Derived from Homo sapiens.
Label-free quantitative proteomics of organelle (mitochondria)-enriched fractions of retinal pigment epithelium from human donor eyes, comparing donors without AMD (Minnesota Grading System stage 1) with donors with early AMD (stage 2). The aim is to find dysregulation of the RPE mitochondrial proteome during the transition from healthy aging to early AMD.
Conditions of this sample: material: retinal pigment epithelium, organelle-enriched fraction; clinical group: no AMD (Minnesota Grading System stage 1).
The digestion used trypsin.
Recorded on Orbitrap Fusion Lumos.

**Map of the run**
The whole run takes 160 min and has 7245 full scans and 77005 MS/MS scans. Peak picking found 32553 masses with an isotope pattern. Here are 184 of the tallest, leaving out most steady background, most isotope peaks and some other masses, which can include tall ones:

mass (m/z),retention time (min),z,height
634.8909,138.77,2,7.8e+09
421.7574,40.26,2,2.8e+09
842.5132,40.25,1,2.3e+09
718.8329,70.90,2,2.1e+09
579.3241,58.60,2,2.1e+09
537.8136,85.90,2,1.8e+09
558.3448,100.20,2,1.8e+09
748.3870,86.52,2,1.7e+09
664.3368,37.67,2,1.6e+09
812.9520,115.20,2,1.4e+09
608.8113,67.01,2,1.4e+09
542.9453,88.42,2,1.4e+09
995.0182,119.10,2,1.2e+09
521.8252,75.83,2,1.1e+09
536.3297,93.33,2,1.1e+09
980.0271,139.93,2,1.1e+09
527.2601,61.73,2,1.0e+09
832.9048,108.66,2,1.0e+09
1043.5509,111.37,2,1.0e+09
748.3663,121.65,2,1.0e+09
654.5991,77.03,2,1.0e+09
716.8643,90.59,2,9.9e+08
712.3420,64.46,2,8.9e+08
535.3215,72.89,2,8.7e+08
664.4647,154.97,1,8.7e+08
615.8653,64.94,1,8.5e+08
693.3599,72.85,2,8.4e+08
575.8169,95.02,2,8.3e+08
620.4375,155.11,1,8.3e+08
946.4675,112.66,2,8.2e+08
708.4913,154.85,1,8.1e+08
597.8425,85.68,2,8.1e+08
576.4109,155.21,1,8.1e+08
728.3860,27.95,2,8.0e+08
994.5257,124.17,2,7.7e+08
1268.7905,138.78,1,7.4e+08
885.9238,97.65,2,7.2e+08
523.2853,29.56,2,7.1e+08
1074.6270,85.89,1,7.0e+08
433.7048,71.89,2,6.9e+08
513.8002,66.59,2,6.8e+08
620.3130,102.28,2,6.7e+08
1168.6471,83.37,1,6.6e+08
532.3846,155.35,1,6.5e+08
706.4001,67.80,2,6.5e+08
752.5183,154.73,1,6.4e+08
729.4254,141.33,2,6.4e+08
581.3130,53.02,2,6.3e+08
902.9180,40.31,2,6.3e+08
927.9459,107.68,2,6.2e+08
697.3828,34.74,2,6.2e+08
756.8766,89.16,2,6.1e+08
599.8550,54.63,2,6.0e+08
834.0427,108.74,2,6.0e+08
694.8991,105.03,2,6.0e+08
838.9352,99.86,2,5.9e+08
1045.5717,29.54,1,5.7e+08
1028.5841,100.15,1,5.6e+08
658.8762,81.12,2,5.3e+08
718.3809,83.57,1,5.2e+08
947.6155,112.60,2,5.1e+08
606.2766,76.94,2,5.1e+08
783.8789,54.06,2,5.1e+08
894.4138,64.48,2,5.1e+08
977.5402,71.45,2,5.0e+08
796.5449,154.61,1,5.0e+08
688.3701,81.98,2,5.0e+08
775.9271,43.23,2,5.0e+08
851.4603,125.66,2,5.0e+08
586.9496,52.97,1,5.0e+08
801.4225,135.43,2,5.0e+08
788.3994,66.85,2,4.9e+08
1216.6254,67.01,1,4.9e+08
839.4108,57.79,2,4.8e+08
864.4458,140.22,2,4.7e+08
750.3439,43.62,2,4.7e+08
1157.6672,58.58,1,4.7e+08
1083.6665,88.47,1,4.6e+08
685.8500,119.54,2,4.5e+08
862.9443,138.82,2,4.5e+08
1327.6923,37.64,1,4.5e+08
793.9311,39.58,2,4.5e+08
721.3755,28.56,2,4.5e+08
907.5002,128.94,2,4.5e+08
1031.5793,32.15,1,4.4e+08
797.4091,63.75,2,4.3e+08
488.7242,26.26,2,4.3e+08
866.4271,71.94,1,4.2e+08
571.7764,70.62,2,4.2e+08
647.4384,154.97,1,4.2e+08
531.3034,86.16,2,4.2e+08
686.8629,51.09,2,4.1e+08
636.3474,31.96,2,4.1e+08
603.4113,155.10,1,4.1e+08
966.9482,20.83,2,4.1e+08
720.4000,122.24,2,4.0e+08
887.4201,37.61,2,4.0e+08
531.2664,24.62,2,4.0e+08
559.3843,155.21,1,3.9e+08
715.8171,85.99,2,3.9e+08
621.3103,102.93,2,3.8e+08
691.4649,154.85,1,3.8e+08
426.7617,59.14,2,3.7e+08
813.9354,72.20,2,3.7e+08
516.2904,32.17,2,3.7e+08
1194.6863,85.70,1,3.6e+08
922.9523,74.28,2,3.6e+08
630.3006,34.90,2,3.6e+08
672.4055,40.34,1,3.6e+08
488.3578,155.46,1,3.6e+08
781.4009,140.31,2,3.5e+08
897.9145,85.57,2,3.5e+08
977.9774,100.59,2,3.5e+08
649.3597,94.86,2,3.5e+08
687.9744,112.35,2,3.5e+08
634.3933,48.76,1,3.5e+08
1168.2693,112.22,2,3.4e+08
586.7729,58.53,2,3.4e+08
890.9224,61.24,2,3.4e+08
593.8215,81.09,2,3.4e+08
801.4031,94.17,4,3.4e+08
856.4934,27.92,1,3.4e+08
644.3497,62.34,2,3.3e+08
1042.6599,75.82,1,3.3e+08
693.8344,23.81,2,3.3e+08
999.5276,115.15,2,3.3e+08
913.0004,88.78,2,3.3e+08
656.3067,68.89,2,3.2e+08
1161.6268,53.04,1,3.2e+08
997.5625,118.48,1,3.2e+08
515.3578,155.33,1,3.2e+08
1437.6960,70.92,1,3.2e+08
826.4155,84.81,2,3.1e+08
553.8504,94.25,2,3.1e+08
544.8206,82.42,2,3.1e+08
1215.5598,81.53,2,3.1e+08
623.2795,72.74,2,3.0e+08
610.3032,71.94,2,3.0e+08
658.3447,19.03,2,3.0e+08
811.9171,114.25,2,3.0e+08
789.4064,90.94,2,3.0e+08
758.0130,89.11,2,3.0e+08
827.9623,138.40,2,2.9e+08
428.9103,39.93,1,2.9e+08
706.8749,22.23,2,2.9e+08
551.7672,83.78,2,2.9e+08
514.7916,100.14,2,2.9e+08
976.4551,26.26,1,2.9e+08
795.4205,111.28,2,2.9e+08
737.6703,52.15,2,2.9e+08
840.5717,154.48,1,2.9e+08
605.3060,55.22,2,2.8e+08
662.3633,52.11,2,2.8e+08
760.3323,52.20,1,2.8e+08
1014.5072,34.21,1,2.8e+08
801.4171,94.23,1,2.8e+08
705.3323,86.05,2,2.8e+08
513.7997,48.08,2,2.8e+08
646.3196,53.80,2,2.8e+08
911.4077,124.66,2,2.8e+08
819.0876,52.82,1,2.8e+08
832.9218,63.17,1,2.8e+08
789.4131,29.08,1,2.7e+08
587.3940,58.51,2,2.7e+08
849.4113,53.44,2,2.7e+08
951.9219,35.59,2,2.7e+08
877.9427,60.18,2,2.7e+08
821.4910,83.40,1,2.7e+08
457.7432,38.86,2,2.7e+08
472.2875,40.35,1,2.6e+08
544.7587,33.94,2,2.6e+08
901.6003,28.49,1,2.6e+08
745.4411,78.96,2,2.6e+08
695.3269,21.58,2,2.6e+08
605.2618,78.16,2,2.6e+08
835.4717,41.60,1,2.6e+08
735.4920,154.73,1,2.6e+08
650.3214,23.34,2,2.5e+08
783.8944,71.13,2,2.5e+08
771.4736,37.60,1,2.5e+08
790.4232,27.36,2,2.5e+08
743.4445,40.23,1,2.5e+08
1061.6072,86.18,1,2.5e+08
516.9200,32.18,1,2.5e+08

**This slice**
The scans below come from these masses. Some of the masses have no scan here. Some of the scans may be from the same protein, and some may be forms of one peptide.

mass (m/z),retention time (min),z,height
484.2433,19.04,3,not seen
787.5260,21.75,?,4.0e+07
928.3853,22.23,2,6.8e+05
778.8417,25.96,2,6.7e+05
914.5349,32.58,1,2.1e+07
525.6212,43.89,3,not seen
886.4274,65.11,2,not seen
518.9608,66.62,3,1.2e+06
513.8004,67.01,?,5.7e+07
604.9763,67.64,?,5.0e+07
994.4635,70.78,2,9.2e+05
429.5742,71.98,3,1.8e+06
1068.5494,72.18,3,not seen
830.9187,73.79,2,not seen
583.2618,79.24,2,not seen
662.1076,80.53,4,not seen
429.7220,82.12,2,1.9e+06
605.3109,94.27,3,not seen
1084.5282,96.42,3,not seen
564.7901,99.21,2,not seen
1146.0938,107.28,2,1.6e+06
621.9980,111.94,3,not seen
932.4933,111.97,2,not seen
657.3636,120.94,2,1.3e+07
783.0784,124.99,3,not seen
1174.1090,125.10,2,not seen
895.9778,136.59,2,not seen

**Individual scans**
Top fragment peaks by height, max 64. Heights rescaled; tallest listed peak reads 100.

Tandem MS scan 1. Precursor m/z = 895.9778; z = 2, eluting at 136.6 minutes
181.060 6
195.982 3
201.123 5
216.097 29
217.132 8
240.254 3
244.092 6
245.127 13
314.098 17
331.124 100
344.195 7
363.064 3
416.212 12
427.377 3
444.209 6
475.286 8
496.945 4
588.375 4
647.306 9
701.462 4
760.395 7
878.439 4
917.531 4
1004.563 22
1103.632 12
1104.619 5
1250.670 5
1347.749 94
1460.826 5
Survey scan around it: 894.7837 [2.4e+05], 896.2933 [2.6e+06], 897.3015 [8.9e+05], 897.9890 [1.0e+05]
ID: SQDIPFVSTDIINTLK - high
From: Cordon-bleu protein-like 1 (COBLL1, Q53SF7)
Assignments: y4 at 475.29 | y5 at 588.38 | y6 at 701.46 | y8 at 917.53 | y9 at 1004.56 | y10 at 1103.63 | y12 at 1347.75 | y13 at 1460.83 | b2 at 216.10 | b3 at 331.12 | b4 at 444.21 | b3-17 at 314.10 | a4 at 416.21 | int PF-28 at 217.13 | int QD at 244.09 | int PF at 245.13 | int PFV at 344.20 | int PFVSTD at 647.31

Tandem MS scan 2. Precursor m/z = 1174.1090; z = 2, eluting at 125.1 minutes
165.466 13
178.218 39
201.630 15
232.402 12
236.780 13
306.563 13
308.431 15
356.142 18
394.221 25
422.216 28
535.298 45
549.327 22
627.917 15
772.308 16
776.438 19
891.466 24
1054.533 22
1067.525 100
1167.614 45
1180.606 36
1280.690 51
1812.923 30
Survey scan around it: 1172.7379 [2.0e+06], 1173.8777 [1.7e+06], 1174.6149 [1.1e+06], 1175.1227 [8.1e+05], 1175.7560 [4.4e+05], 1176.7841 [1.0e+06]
ID: VGQHLGALDYLLPEEYTSTLK - fairly high
From: AarF domain-containing protein kinase 1 (ADCK1, Q86TW2)
Assignments: y5 at 549.33 | y9 at 1067.53 | y10 at 1180.61 | y16 at 1812.92 | b4 at 422.22 | b5 at 535.30 | b8 at 776.44 | b9 at 891.47 | b10 at 1054.53 | b11 at 1167.61 | b12 at 1280.69 | a4 at 394.22

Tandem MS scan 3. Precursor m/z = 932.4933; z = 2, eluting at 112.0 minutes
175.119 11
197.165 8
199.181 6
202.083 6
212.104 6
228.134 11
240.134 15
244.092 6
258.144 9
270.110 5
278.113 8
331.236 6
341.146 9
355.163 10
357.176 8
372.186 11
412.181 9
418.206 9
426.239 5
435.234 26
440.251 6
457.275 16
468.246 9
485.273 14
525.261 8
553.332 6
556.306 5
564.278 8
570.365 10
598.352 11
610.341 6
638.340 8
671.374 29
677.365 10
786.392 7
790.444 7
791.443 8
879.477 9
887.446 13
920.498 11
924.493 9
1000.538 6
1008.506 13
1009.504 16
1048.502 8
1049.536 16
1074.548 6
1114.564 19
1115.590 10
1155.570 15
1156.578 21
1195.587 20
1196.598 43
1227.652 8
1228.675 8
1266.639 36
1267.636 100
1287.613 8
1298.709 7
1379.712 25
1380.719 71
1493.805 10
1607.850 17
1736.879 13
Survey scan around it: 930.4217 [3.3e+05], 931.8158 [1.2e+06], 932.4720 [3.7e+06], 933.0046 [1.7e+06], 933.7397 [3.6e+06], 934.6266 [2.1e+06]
ID: KENIIAFEEIIEPYR - high
From: Solute carrier family 12 member 2 (SLC12A2, P55011)
Assignments: y1 at 175.12 | y3 at 435.23 | y4 at 564.28 | y5 at 677.37 | y6 at 790.44 | y9 at 1195.59 | y10 at 1266.64 | y11 at 1379.71 | b2 at 258.14 | b3 at 372.19 | b4 at 485.27 | b5 at 598.35 | b9 at 1074.55 | y3-17 at 418.21 | b2-18 at 240.13 | b3-17 at 355.16 | b4-17 at 468.25 | a4 at 457.28 | int ENI at 357.18

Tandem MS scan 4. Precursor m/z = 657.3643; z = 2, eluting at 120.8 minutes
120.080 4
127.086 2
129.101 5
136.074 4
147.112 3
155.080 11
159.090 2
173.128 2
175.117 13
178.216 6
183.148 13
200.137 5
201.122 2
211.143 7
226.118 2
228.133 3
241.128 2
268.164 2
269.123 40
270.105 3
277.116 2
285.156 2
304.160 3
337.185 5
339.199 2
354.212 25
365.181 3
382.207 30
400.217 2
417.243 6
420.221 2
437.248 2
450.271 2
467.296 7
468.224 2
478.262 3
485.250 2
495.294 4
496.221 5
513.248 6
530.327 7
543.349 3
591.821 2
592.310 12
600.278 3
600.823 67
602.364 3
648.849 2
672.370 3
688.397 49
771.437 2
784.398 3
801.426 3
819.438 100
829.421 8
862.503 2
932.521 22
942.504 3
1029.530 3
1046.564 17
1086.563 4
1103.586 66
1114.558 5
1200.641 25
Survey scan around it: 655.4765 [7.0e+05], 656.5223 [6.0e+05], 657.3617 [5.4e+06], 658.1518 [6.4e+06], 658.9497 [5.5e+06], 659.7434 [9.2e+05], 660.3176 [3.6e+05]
ID: IPGNIMSALLER - high
From: DGAT1/2-independent enzyme synthesizing storage lipids (TMEM68, Q96MH6)
Assignments: y1 at 175.12 | y2 at 304.16 | y3 at 417.24 | y4 at 530.33 | y6 at 688.40 | y7 at 819.44 | y8 at 932.52 | y9 at 1046.56 | y10 at 1103.59 | y11 at 1200.64 | y11^2 at 600.82 | b2 at 211.14 | b3 at 268.16 | b4 at 382.21 | b5 at 495.29 | b8 at 784.40 | y3-17 at 400.22 | y7-18 at 801.43 | y9-17 at 1029.53 | y10-17 at 1086.56 | y11-18^2 at 591.82 | y11-17^2 at 592.31 | b4-17 at 365.18 | b5-17 at 478.26 | a2 at 183.15 | a4 at 354.21 | a5 at 467.30 | p-17^2 at 648.85 | int PG-28 at 127.09 | int PG at 155.08 | int NI-28 at 200.14 | int NI at 228.13 | int PGN at 269.12 | int GNI at 285.16 | int PGNIM at 513.25 | int PGNIMS at 600.28

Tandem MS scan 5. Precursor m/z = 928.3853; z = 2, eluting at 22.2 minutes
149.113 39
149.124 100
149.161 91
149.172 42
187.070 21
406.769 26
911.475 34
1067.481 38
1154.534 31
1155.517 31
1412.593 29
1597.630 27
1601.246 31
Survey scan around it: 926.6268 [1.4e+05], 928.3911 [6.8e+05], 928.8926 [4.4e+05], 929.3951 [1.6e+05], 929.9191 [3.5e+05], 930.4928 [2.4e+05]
ID: EGGEAEESATDTTSETNK - low
From: Phosphoprotein associated with glycosphingolipid-enriched microdomains 1 (PAG1, Q9NWQ8), if the peptide is right
Assignments: y10 at 1067.48 | y11 at 1154.53 | y13 at 1412.59 | b2 at 187.07

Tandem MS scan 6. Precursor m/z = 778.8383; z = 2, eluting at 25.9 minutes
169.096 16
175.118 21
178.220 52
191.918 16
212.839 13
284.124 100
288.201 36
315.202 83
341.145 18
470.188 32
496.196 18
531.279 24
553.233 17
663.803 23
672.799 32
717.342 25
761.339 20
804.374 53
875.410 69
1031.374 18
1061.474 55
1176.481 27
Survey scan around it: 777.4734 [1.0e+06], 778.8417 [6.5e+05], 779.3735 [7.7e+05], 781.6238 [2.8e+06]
ID: (-17.03)-QTPADGEASGESEPAK - high
From: Solute carrier family 12 member 2 (SLC12A2, P55011)
Assignments: y3 at 315.20 | y5 at 531.28 | y7 at 717.34 | y8 at 804.37 | y9 at 875.41 | y11 at 1061.47 | y14^2 at 672.80 | int PA at 169.10 | int PAD at 284.12 | int PADG at 341.15 | int PADGE at 470.19

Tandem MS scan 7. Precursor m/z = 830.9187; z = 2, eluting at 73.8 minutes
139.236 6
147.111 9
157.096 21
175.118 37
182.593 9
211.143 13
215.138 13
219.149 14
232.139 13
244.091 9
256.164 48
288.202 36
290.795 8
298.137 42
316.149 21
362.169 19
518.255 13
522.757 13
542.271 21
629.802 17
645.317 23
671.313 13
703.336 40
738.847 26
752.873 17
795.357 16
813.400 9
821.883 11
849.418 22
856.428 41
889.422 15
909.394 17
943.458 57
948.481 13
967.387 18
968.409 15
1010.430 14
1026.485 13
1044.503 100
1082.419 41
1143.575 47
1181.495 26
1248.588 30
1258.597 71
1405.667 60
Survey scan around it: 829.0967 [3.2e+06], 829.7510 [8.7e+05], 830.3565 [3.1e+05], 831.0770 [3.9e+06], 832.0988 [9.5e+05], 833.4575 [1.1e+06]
ID: GVVFDVTSGKEFYGR - high
From: Neudesin (NENF, Q9UMX5)
Assignments: y1 at 175.12 | y2 at 232.14 | y4 at 542.27 | y5 at 671.31 | y7 at 856.43 | y8 at 943.46 | y9 at 1044.50 | y9^2 at 522.76 | y10 at 1143.58 | y11 at 1258.60 | y11^2 at 629.80 | y12 at 1405.67 | y12^2 at 703.34 | y13^2 at 752.87 | b2 at 157.10 | b3 at 256.16 | b5 at 518.26 | y9-18 at 1026.49 | int DVT-18 at 298.14 | int DVT at 316.15 | int VFD at 362.17

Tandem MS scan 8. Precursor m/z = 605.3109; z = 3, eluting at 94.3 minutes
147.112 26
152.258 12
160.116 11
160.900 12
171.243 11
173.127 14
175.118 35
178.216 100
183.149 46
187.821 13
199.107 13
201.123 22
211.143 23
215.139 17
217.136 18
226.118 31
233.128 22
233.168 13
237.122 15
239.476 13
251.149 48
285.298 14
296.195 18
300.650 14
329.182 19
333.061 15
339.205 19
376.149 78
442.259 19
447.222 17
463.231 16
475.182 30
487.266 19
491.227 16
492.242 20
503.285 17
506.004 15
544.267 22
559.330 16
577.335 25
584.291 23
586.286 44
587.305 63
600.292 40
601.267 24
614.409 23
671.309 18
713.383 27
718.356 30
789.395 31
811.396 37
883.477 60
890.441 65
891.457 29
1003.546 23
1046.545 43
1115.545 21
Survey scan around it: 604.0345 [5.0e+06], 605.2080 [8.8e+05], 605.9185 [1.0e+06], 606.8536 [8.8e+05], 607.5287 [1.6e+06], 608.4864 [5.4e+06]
ID: PIPYDPQITAEELAEK - fairly high
From: DGAT1/2-independent enzyme synthesizing storage lipids (TMEM68, Q96MH6)
Assignments: y1 at 147.11 | y6 at 718.36 | y7 at 789.40 | y8 at 890.44 | b2 at 211.14 | b5 at 586.29 | b7 at 811.40 | y3-18 at 329.18 | y4-18 at 442.26 | a2 at 183.15 | int PYD at 376.15

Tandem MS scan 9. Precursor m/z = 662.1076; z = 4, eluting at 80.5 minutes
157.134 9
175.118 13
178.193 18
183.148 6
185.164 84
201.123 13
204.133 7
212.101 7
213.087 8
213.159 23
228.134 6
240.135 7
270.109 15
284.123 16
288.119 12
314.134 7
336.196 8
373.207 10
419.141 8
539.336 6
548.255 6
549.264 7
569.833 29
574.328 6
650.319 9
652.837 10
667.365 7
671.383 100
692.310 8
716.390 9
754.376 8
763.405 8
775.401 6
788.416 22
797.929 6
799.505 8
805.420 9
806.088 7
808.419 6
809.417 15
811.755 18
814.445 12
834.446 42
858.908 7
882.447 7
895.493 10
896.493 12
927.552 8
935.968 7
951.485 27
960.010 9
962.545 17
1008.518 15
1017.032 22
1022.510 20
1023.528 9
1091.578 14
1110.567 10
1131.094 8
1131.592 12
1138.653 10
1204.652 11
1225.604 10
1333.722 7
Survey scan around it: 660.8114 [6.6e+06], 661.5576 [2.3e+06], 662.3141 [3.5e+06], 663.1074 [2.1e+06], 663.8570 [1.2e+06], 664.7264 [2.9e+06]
ID: VIATDINESKLQELEKYPGIQTR - high
From: Dehydrogenase/reductase SDR family member 6 (BDH2, Q9BUT1)
Assignments: y1 at 175.12 | y5 at 574.33 | y6 at 671.38 | y6^2 at 336.20 | y7 at 834.45 | y8 at 962.55 | y9 at 1091.58 | y10 at 1204.65 | y11 at 1333.72 | y11^2 at 667.37 | y15^2 at 895.49 | y16^2 at 960.01 | y17^2 at 1017.03 | y19^2 at 1131.09 | y21^3 at 811.76 | b2 at 213.16 | y16-17^2 at 951.49 | y17-17^2 at 1008.52 | a2 at 185.16 | int IN at 228.13 | int ATD-18 at 270.11 | int ATD at 288.12 | y19^2 13C at 1131.59

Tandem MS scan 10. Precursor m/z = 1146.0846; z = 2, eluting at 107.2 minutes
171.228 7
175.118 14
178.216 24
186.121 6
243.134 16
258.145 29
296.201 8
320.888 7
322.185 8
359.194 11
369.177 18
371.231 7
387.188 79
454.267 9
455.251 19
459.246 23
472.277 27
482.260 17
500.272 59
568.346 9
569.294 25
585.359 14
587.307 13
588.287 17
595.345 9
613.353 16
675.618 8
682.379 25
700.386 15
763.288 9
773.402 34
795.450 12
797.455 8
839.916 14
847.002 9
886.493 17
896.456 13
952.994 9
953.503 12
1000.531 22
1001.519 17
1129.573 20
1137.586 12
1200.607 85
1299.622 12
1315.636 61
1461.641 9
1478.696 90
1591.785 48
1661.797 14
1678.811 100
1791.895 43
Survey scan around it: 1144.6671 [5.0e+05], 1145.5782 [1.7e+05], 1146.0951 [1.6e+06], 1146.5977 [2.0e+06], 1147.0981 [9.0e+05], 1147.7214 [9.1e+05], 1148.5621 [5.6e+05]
ID: SGIEILSLYDAENLGKEHFR - high
From: Long-chain-fatty-acid--CoA ligase 5 (ACSL5, Q9ULC5)
Assignments: y1 at 175.12 | y2 at 322.19 | y3 at 459.25 | y4 at 588.29 | y6 at 773.40 | y7 at 886.49 | y8 at 1000.53 | y9 at 1129.57 | y10 at 1200.61 | y11 at 1315.64 | y12 at 1478.70 | y13 at 1591.79 | y14 at 1678.81 | y14^2 at 839.92 | y15 at 1791.90 | y15^2 at 896.46 | y16^2 at 952.99 | b3 at 258.15 | b4 at 387.19 | b5 at 500.27 | b6 at 613.35 | b7 at 700.39 | y14-17 at 1661.80 | b4-18 at 369.18 | b5-18 at 482.26 | b6-18 at 595.35 | b7-18 at 682.38 | a4 at 359.19 | a5 at 472.28 | a6 at 585.36 | int IE at 243.13 | y16^2 13C at 953.50

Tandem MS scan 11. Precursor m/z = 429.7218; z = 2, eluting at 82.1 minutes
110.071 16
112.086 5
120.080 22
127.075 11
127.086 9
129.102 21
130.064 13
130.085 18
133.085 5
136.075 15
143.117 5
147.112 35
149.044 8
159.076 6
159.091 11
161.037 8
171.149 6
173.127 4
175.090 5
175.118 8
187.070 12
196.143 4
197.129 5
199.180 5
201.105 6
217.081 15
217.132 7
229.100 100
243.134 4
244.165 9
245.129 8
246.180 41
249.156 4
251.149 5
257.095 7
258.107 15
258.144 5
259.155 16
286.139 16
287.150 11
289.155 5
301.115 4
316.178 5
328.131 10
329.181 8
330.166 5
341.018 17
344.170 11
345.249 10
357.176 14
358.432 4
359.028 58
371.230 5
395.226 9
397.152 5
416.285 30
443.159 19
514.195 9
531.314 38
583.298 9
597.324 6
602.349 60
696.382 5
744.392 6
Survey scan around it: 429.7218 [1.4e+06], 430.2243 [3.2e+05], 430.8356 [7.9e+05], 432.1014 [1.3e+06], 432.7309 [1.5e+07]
ID: C(+39.99)LADAVVK - medium
From: MICOS complex subunit MIC10 (MICOS10, Q5TGZ0), if the peptide is right
Assignments: y1 at 147.11 | y2 at 246.18 | y3 at 345.25 | y4 at 416.29 | y5 at 531.31 | y6 at 602.35 | b2 at 257.10 | b3 at 328.13 | b4 at 443.16 | b5 at 514.20 | y1-18 at 129.10 | y1-17 at 130.09 | a2 at 229.10 | int AD-28 at 159.08 | int AD at 187.07 | int ADA at 258.11 | int DAV at 286.14 | int ADAV at 357.18

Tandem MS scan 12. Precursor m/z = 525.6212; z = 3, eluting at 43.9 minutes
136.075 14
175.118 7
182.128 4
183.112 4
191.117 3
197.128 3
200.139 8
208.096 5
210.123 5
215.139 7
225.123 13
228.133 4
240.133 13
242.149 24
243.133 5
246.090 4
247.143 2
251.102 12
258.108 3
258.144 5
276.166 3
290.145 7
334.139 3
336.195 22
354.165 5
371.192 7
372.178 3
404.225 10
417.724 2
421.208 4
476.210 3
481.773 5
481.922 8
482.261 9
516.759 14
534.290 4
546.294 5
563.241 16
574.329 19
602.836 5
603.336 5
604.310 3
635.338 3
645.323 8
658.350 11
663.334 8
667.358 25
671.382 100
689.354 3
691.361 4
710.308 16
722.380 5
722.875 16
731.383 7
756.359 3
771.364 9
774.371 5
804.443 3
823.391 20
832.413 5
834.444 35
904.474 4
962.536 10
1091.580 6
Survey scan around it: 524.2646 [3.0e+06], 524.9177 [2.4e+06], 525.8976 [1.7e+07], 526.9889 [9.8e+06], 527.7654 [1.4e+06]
Against scan 9, the neutral mass is about 1070.56 Da lighter. The peaks in common include that scan's y1, y5, y6, y6^2, y7, y8, y9 and y11^2.
ID: LQELEKYPGIQTR - high
From: Dehydrogenase/reductase SDR family member 6 (BDH2, Q9BUT1)
Assignments: y1 at 175.12 | y2 at 276.17 | y3 at 404.23 | y5 at 574.33 | y6 at 671.38 | y6^2 at 336.20 | y7 at 834.44 | y7^2 at 417.72 | y8 at 962.54 | y8^2 at 481.77 | y9 at 1091.58 | y9^2 at 546.29 | y10^2 at 602.84 | y11^2 at 667.36 | y12^2 at 731.38 | b2 at 242.15 | b3 at 371.19 | b7 at 904.47 | y11-18^2 at 658.35 | y12-18^2 at 722.38 | y12-17^2 at 722.88 | b2-17 at 225.12 | b3-17 at 354.17 | int EL-28 at 215.14 | int EK-18 at 240.13 | int EL at 243.13 | int QE at 258.11 | int EK at 258.14 | int ELE at 372.18 | int EKY at 421.21 | int LEKY at 534.29 | imm(Y) at 136.08 | y10^2 13C at 603.34

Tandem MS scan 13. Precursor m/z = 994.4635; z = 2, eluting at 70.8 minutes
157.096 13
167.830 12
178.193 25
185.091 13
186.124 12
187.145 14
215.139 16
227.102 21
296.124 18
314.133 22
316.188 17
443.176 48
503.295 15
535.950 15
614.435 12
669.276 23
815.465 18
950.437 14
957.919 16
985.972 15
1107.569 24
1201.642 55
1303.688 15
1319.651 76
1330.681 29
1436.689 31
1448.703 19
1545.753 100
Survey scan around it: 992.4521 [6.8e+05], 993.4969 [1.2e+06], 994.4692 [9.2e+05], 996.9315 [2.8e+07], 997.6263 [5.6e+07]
ID: PSEEPEPDYEAIQTLNR - high
From: Phosphoprotein associated with glycosphingolipid-enriched microdomains 1 (PAG1, Q9NWQ8)
Assignments: y4 at 503.30 | y7 at 815.47 | y9 at 1107.57 | y11 at 1319.65 | y12 at 1448.70 | y13 at 1545.75 | b2 at 185.09 | b3 at 314.13 | b4 at 443.18 | b6 at 669.28 | b3-18 at 296.12 | a2 at 157.10 | int TL-28 at 187.15 | int TL at 215.14 | int EP at 227.10

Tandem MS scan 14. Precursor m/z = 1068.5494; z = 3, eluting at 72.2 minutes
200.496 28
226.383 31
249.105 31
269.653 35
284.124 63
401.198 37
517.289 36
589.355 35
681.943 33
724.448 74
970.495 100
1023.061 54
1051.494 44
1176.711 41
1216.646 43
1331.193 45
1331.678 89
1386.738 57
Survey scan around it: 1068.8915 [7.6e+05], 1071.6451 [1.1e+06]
ID: ETAIQTEDSAISESPEEPLPNLKPKPNLR - low
From: Cordon-bleu protein-like 1 (COBLL1, Q53SF7), if the peptide is right
Assignments: y6 at 724.45 | y10 at 1176.71 | y18^2 at 1023.06 | y24^2 at 1331.19 | b3-18 at 284.12

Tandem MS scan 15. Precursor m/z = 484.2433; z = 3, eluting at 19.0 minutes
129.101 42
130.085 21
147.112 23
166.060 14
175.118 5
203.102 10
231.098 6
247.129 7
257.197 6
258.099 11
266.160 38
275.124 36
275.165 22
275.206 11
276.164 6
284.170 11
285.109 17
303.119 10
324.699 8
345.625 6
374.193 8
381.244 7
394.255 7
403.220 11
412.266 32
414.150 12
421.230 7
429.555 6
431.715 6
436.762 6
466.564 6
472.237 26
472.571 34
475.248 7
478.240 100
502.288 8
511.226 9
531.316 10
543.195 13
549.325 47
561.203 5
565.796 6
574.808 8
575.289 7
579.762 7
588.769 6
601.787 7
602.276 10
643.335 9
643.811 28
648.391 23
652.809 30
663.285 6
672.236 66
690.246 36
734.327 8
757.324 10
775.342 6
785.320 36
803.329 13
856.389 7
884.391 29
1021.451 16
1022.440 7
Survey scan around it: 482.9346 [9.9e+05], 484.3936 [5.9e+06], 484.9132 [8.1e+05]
ID: (+27.99)-HHEEEIVHHKK - fairly high
From: ATPase inhibitor, mitochondrial (ATP5IF1, Q9UII2)
Assignments: y1 at 147.11 | y2 at 275.21 | y3 at 412.27 | y4 at 549.33 | y4^2 at 275.17 | y5 at 648.39 | y5^2 at 324.70 | y6^2 at 381.24 | y9^2 at 574.81 | y10^2 at 643.34 | b1 at 166.06 | b2 at 303.12 | b4 at 561.20 | b5 at 690.25 | b5^2 at 345.63 | b6 at 803.33 | b10^2 at 652.81 | y1-18 at 129.10 | y1-17 at 130.09 | y2-18 at 257.20 | y3-18 at 394.26 | y4-18 at 531.32 | y7-18^2 at 436.76 | y9-18^2 at 565.80 | b2-18 at 285.11 | b3-18 at 414.15 | b4-18 at 543.20 | b5-18 at 672.24 | b6-18 at 785.32 | b7-18 at 884.39 | b8-18 at 1021.45 | b8-18^2 at 511.23 | b9-18^2 at 579.76 | a2 at 275.12 | p-18^3 at 478.24 | int HK at 266.16 | int VHH at 374.19 | int HHK at 403.22 | int VHHK at 502.29

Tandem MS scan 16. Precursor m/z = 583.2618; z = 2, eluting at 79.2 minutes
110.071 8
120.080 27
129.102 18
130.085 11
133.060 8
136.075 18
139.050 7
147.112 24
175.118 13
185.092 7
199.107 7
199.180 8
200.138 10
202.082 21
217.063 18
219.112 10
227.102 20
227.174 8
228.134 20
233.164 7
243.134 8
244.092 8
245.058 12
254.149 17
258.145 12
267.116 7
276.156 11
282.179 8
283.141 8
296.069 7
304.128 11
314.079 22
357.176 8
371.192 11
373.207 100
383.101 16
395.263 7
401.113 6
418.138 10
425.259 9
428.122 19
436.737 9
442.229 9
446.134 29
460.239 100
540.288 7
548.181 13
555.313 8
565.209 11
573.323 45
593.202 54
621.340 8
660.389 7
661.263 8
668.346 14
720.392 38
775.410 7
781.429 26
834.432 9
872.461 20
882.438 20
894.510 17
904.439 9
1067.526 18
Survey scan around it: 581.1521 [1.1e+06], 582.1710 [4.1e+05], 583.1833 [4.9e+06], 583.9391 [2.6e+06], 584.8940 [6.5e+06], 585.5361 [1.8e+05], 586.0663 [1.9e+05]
ID: C(+39.99)TSNFLSPEK - medium
From: Sortilin (SORT1, Q99523), if the peptide is right
Assignments: y1 at 147.11 | y2 at 276.16 | y3 at 373.21 | y4 at 460.24 | y5 at 573.32 | y6 at 720.39 | y7 at 834.43 | b2 at 245.06 | b4 at 446.13 | b5 at 593.20 | y1-18 at 129.10 | y1-17 at 130.09 | y2-18 at 258.15 | y4-18 at 442.23 | y5-18 at 555.31 | y8-17 at 904.44 | b3-18 at 314.08 | b4-18 at 428.12 | a2 at 217.06 | a4 at 418.14 | a5 at 565.21 | int SP at 185.09 | int PE-28 at 199.11 | int SN at 202.08 | int PE at 227.10 | imm(F) at 120.08

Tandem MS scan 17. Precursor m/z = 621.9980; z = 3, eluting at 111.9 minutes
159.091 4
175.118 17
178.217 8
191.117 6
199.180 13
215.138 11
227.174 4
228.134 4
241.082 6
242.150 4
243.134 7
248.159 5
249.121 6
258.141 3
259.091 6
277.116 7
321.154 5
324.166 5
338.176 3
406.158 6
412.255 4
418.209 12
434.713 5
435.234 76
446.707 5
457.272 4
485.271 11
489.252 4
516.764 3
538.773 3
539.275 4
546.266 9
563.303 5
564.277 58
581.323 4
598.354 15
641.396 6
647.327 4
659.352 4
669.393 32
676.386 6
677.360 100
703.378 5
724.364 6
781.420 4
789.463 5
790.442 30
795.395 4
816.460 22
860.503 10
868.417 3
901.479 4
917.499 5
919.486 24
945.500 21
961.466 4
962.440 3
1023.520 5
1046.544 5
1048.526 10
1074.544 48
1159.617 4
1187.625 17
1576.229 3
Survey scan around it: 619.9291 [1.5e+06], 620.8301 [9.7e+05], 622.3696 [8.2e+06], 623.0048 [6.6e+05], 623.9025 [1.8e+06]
Same neutral mass as scan 3, at another charge and at about the same time. Shared peaks include that scan's b4, b5, b9, y1, y3, y4, y5 and y6.
ID: KENIIAFEEIIEPYR - high
From: Solute carrier family 12 member 2 (SLC12A2, P55011)
Assignments: y1 at 175.12 | y3 at 435.23 | y4 at 564.28 | y5 at 677.36 | y6 at 790.44 | y7 at 919.49 | y8 at 1048.53 | b2 at 258.14 | b4 at 485.27 | b5 at 598.35 | b6 at 669.39 | b7 at 816.46 | b8 at 945.50 | b9 at 1074.54 | b10 at 1187.63 | y2-17 at 321.15 | y3-17 at 418.21 | y4-18 at 546.27 | y5-18 at 659.35 | y7-18 at 901.48 | b5-17 at 581.32 | a4 at 457.27 | a6 at 641.40 | a9 at 1046.54 | int II-28 at 199.18 | int EI-28 at 215.14 | int II at 227.17 | int NI at 228.13 | int EE-18 at 241.08 | int EI at 243.13 | int FE-28 at 249.12 | int EE at 259.09 | int FE at 277.12 | int FEE at 406.16 | int NIIA at 412.26

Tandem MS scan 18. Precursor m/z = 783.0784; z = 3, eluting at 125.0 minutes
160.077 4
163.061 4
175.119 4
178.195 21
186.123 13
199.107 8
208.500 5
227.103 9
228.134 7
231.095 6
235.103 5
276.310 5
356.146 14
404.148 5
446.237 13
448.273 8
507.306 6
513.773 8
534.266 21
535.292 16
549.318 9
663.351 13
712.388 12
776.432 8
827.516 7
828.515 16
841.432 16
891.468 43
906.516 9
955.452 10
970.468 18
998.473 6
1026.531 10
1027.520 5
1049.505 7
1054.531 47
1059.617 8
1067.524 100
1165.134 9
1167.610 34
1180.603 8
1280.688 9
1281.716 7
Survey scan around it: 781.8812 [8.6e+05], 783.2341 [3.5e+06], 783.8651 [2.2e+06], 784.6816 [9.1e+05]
The same neutral mass as scan 2, at another charge and at about the same time. Recurring here: that scan's b8, b9, b10, b11, b12, y5, y9 and y10.
ID: VGQHLGALDYLLPEEYTSTLK - high
From: AarF domain-containing protein kinase 1 (ADCK1, Q86TW2)
Assignments: y4 at 448.27 | y5 at 549.32 | y6 at 712.39 | y7 at 841.43 | y8 at 970.47 | y9 at 1067.52 | y9^2 at 534.27 | y10 at 1180.60 | b5 at 535.29 | b7 at 663.35 | b8 at 776.43 | b9 at 891.47 | b9^2 at 446.24 | b10 at 1054.53 | b11 at 1167.61 | b12 at 1280.69 | y9-18 at 1049.51 | a10 at 1026.53 | int PE-28 at 199.11 | int PE at 227.10 | int PEE at 356.15

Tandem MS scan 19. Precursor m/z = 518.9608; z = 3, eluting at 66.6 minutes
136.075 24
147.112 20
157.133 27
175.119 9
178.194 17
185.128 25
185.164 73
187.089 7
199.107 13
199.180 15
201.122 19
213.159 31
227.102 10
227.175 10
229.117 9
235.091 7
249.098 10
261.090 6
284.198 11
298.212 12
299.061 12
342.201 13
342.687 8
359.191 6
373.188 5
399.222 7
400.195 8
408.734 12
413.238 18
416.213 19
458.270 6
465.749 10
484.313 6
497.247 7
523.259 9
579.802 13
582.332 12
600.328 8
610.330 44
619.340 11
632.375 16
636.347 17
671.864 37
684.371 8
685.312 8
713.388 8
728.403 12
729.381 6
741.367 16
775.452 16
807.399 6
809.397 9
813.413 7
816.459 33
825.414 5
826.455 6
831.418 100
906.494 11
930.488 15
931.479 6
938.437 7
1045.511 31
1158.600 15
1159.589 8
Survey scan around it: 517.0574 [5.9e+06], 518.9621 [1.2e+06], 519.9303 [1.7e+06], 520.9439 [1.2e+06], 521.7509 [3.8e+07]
ID: VLALLDVPDKSQEK - high
From: Golgi-resident adenosine 3',5'-bisphosphate 3'-phosphatase (BPNT2, Q9NX62)
Assignments: y1 at 147.11 | y5 at 619.34 | y7 at 831.42 | y7^2 at 416.21 | y8 at 930.49 | y8^2 at 465.75 | y9 at 1045.51 | y9^2 at 523.26 | y10 at 1158.60 | y10^2 at 579.80 | y11^2 at 636.35 | y12^2 at 671.86 | y13^2 at 728.40 | b2 at 213.16 | b3 at 284.20 | y7-18 at 813.41 | a2 at 185.16 | int LA-28 at 157.13 | int LA at 185.13 | int LL-28 at 199.18 | int LD-28 at 201.12 | int LL at 227.18 | int LD at 229.12 | int LAL at 298.21 | int LLD at 342.20 | int ALLD at 413.24 | int PDKSQE at 685.31

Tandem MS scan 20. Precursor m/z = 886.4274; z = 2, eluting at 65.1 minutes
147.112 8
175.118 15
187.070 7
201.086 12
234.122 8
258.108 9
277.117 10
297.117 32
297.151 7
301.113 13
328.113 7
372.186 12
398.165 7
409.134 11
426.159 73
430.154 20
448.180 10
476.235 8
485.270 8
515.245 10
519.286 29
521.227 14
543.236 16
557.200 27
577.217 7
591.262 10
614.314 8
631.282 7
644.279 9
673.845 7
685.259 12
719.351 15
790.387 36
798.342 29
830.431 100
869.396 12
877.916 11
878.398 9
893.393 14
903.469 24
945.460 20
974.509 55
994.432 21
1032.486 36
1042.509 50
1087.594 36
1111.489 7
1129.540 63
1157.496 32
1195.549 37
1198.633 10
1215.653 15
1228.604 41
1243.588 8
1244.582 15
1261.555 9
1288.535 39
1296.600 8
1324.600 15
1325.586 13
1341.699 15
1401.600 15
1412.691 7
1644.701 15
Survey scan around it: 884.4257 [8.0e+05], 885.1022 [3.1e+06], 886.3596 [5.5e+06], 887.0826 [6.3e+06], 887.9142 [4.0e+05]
ID: (-17.03)-QNAEMQLAIAKDEAEK - high
From: Stromal interaction molecule 2 (STIM2, Q9P246)
Assignments: y1 at 147.11 | y4 at 476.24 | y5 at 591.26 | y6 at 719.35 | y7 at 790.39 | y8 at 903.47 | y9 at 974.51 | y10 at 1087.59 | y11 at 1215.65 | y12^2 at 673.85 | b3 at 297.12 | b4 at 426.16 | b5 at 557.20 | b6 at 685.26 | b7 at 798.34 | b12 at 1296.60 | y11-17 at 1198.63 | b4-17 at 409.13 | a4 at 398.17 | p-17^2 at 877.92
Probable co-eluting peptide: KGADIMYTGTVDC(+57.02)WR (2+), giving y1 at 175.12 | b4 at 372.19 | b5 at 485.27 | y3 at 521.23 | y7 at 893.39 | y8 at 994.43 | y9 at 1157.50 | y10 at 1288.54 | y14 at 1644.70

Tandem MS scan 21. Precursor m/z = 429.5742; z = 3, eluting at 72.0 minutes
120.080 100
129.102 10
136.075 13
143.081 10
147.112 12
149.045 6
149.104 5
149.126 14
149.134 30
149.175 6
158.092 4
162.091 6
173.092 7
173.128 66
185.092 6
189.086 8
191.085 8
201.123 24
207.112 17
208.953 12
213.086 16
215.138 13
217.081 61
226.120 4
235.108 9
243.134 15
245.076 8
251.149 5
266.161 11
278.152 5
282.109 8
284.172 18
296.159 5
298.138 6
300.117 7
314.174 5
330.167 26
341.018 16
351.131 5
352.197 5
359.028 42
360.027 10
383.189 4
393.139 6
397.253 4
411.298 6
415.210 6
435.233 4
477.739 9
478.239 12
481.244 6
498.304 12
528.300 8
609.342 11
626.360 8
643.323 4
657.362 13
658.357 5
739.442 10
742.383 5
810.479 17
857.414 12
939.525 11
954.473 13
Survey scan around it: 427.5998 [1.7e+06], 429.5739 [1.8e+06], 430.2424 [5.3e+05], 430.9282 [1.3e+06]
ID: FSLEALQTIHK - high
From: Stromal interaction molecule 2 (STIM2, Q9P246)
Assignments: y1 at 147.11 | y2 at 284.17 | y3 at 397.25 | y4 at 498.30 | y5 at 626.36 | y6 at 739.44 | y7 at 810.48 | y8 at 939.53 | b2 at 235.11 | y1-18 at 129.10 | y2-18 at 266.16 | y5-17 at 609.34 | a2 at 207.11 | int SLE at 330.17 | int TIH at 352.20 | imm(F) at 120.08

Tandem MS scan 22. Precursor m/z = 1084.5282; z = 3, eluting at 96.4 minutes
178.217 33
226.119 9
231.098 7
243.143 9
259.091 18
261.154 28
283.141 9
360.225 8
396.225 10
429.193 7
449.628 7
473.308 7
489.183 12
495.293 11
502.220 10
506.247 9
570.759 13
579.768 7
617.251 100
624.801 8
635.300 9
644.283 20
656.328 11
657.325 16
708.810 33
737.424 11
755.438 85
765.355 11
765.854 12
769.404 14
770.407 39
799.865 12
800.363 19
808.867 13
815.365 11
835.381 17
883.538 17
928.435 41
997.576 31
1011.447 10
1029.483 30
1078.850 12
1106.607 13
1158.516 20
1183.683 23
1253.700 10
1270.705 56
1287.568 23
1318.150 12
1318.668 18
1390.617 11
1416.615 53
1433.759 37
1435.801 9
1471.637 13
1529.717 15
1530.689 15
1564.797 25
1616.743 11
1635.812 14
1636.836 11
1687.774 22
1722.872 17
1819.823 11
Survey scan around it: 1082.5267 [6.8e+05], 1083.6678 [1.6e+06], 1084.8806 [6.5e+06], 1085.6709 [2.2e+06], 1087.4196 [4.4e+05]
ID: SREEDPTLTEEEISAMYSSVNKPGQLVNK - high
From: Phosphoprotein associated with glycosphingolipid-enriched microdomains 1 (PAG1, Q9NWQ8)
Assignments: y2 at 261.15 | y3 at 360.23 | y4 at 473.31 | y7 at 755.44 | y8 at 883.54 | y9 at 997.58 | y11 at 1183.68 | y12 at 1270.71 | y13 at 1433.76 | y14 at 1564.80 | y16 at 1722.87 | y24^2 at 1318.15 | b4 at 502.22 | b5 at 617.25 | b7 at 815.37 | b8 at 928.44 | b9 at 1029.48 | b10 at 1158.52 | b10^2 at 579.77 | b11 at 1287.57 | b11^2 at 644.28 | b12 at 1416.62 | b12^2 at 708.81 | b13 at 1529.72 | b13^2 at 765.36 | b14 at 1616.74 | b14^2 at 808.87 | b15 at 1687.77 | y2-18 at 243.14 | y12-17 at 1253.70 | b9-18^2 at 506.25 | b10-18^2 at 570.76 | b14-18^2 at 799.87 | b14-17^2 at 800.36 | b15-18^2 at 835.38 | p-17^3 at 1078.85 | int TE at 231.10 | int EE at 259.09 | int PGQ at 283.14 | int PGQL at 396.23 | int TEEE at 489.18 | int PGQLV at 495.29 | b13^2 13C at 765.85

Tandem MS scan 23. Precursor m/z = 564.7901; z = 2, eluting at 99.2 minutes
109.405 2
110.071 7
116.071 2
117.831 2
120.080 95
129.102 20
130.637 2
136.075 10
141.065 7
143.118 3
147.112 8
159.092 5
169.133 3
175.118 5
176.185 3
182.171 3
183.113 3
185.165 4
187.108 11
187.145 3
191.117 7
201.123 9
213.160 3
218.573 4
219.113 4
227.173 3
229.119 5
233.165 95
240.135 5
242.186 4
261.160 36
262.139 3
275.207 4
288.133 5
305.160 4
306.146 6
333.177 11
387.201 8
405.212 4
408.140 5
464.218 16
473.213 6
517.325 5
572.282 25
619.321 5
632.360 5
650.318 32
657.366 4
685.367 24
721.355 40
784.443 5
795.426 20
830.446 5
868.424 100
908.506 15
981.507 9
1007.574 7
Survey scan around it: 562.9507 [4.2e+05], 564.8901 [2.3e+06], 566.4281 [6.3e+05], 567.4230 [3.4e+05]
ID: FLFASVMADK - high
From: Sortilin (SORT1, Q99523)
Assignments: y1 at 147.11 | y2 at 262.14 | y3 at 333.18 | y4 at 464.22 | y6 at 650.32 | y7 at 721.36 | y8 at 868.42 | y9 at 981.51 | b2 at 261.16 | y1-18 at 129.10 | a2 at 233.17 | int SV at 187.11 | int FA-28 at 191.12 | int FA at 219.11 | int FAS-18 at 288.13 | int FAS at 306.15 | int FASV at 405.21 | imm(F) at 120.08

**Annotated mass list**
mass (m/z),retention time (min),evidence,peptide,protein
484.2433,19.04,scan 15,(+27.99)-HHEEEIVHHKK,ATP5IF1
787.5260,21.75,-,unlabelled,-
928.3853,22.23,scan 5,EGGEAEESATDTTSETNK (uncertain),"PAG1, if the peptide is right"
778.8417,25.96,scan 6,(-17.03)-QTPADGEASGESEPAK,SLC12A2
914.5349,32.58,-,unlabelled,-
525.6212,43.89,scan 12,LQELEKYPGIQTR,BDH2
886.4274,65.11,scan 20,(-17.03)-QNAEMQLAIAKDEAEK,STIM2
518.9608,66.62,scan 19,VLALLDVPDKSQEK,BPNT2
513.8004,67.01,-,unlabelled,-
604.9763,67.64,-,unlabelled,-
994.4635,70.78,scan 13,PSEEPEPDYEAIQTLNR,PAG1
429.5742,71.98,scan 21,FSLEALQTIHK,STIM2
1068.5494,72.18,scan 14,ETAIQTEDSAISESPEEPLPNLKPKPNLR (uncertain),"COBLL1, if the peptide is right"
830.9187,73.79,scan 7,GVVFDVTSGKEFYGR,NENF
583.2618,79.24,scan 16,C(+39.99)TSNFLSPEK (uncertain),"SORT1, if the peptide is right"
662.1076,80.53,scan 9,VIATDINESKLQELEKYPGIQTR,BDH2
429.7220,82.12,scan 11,C(+39.99)LADAVVK (uncertain),"MICOS10, if the peptide is right"
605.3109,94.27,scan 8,PIPYDPQITAEELAEK,TMEM68
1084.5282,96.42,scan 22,SREEDPTLTEEEISAMYSSVNKPGQLVNK,PAG1
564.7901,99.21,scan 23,FLFASVMADK,SORT1
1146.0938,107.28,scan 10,SGIEILSLYDAENLGKEHFR,ACSL5
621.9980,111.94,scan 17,KENIIAFEEIIEPYR,SLC12A2
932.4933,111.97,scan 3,KENIIAFEEIIEPYR,SLC12A2
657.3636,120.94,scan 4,IPGNIMSALLER,TMEM68
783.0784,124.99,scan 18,VGQHLGALDYLLPEEYTSTLK,ADCK1
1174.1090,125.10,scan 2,VGQHLGALDYLLPEEYTSTLK,ADCK1
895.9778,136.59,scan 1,SQDIPFVSTDIINTLK,COBLL1

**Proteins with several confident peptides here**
- Scans 3, 6 and 17: 2 peptides of Solute carrier family 12 member 2 (SLC12A2, P55011). These scans cover residues 115-130 and 1098-1112 of its 1212 residues.
- Scans 4 and 8: 2 peptides of DGAT1/2-independent enzyme synthesizing storage lipids (TMEM68, Q96MH6). These scans cover residues 281-296 and 311-322 of its 324 residues.
- Scans 9 and 12: 2 peptides of Dehydrogenase/reductase SDR family member 6 (BDH2, Q9BUT1). These scans cover residues 33-55 of its 245 residues.
- Scans 13 and 22: 2 peptides of Phosphoprotein associated with glycosphingolipid-enriched microdomains 1 (PAG1, Q9NWQ8). These scans cover residues 301-329 and 379-395 of its 432 residues. Scan 5 may belong here too.
- Scans 20 and 21: 2 peptides of Stromal interaction molecule 2 (STIM2, Q9P246). These scans cover residues 67-77 and 371-386 of its 746 residues.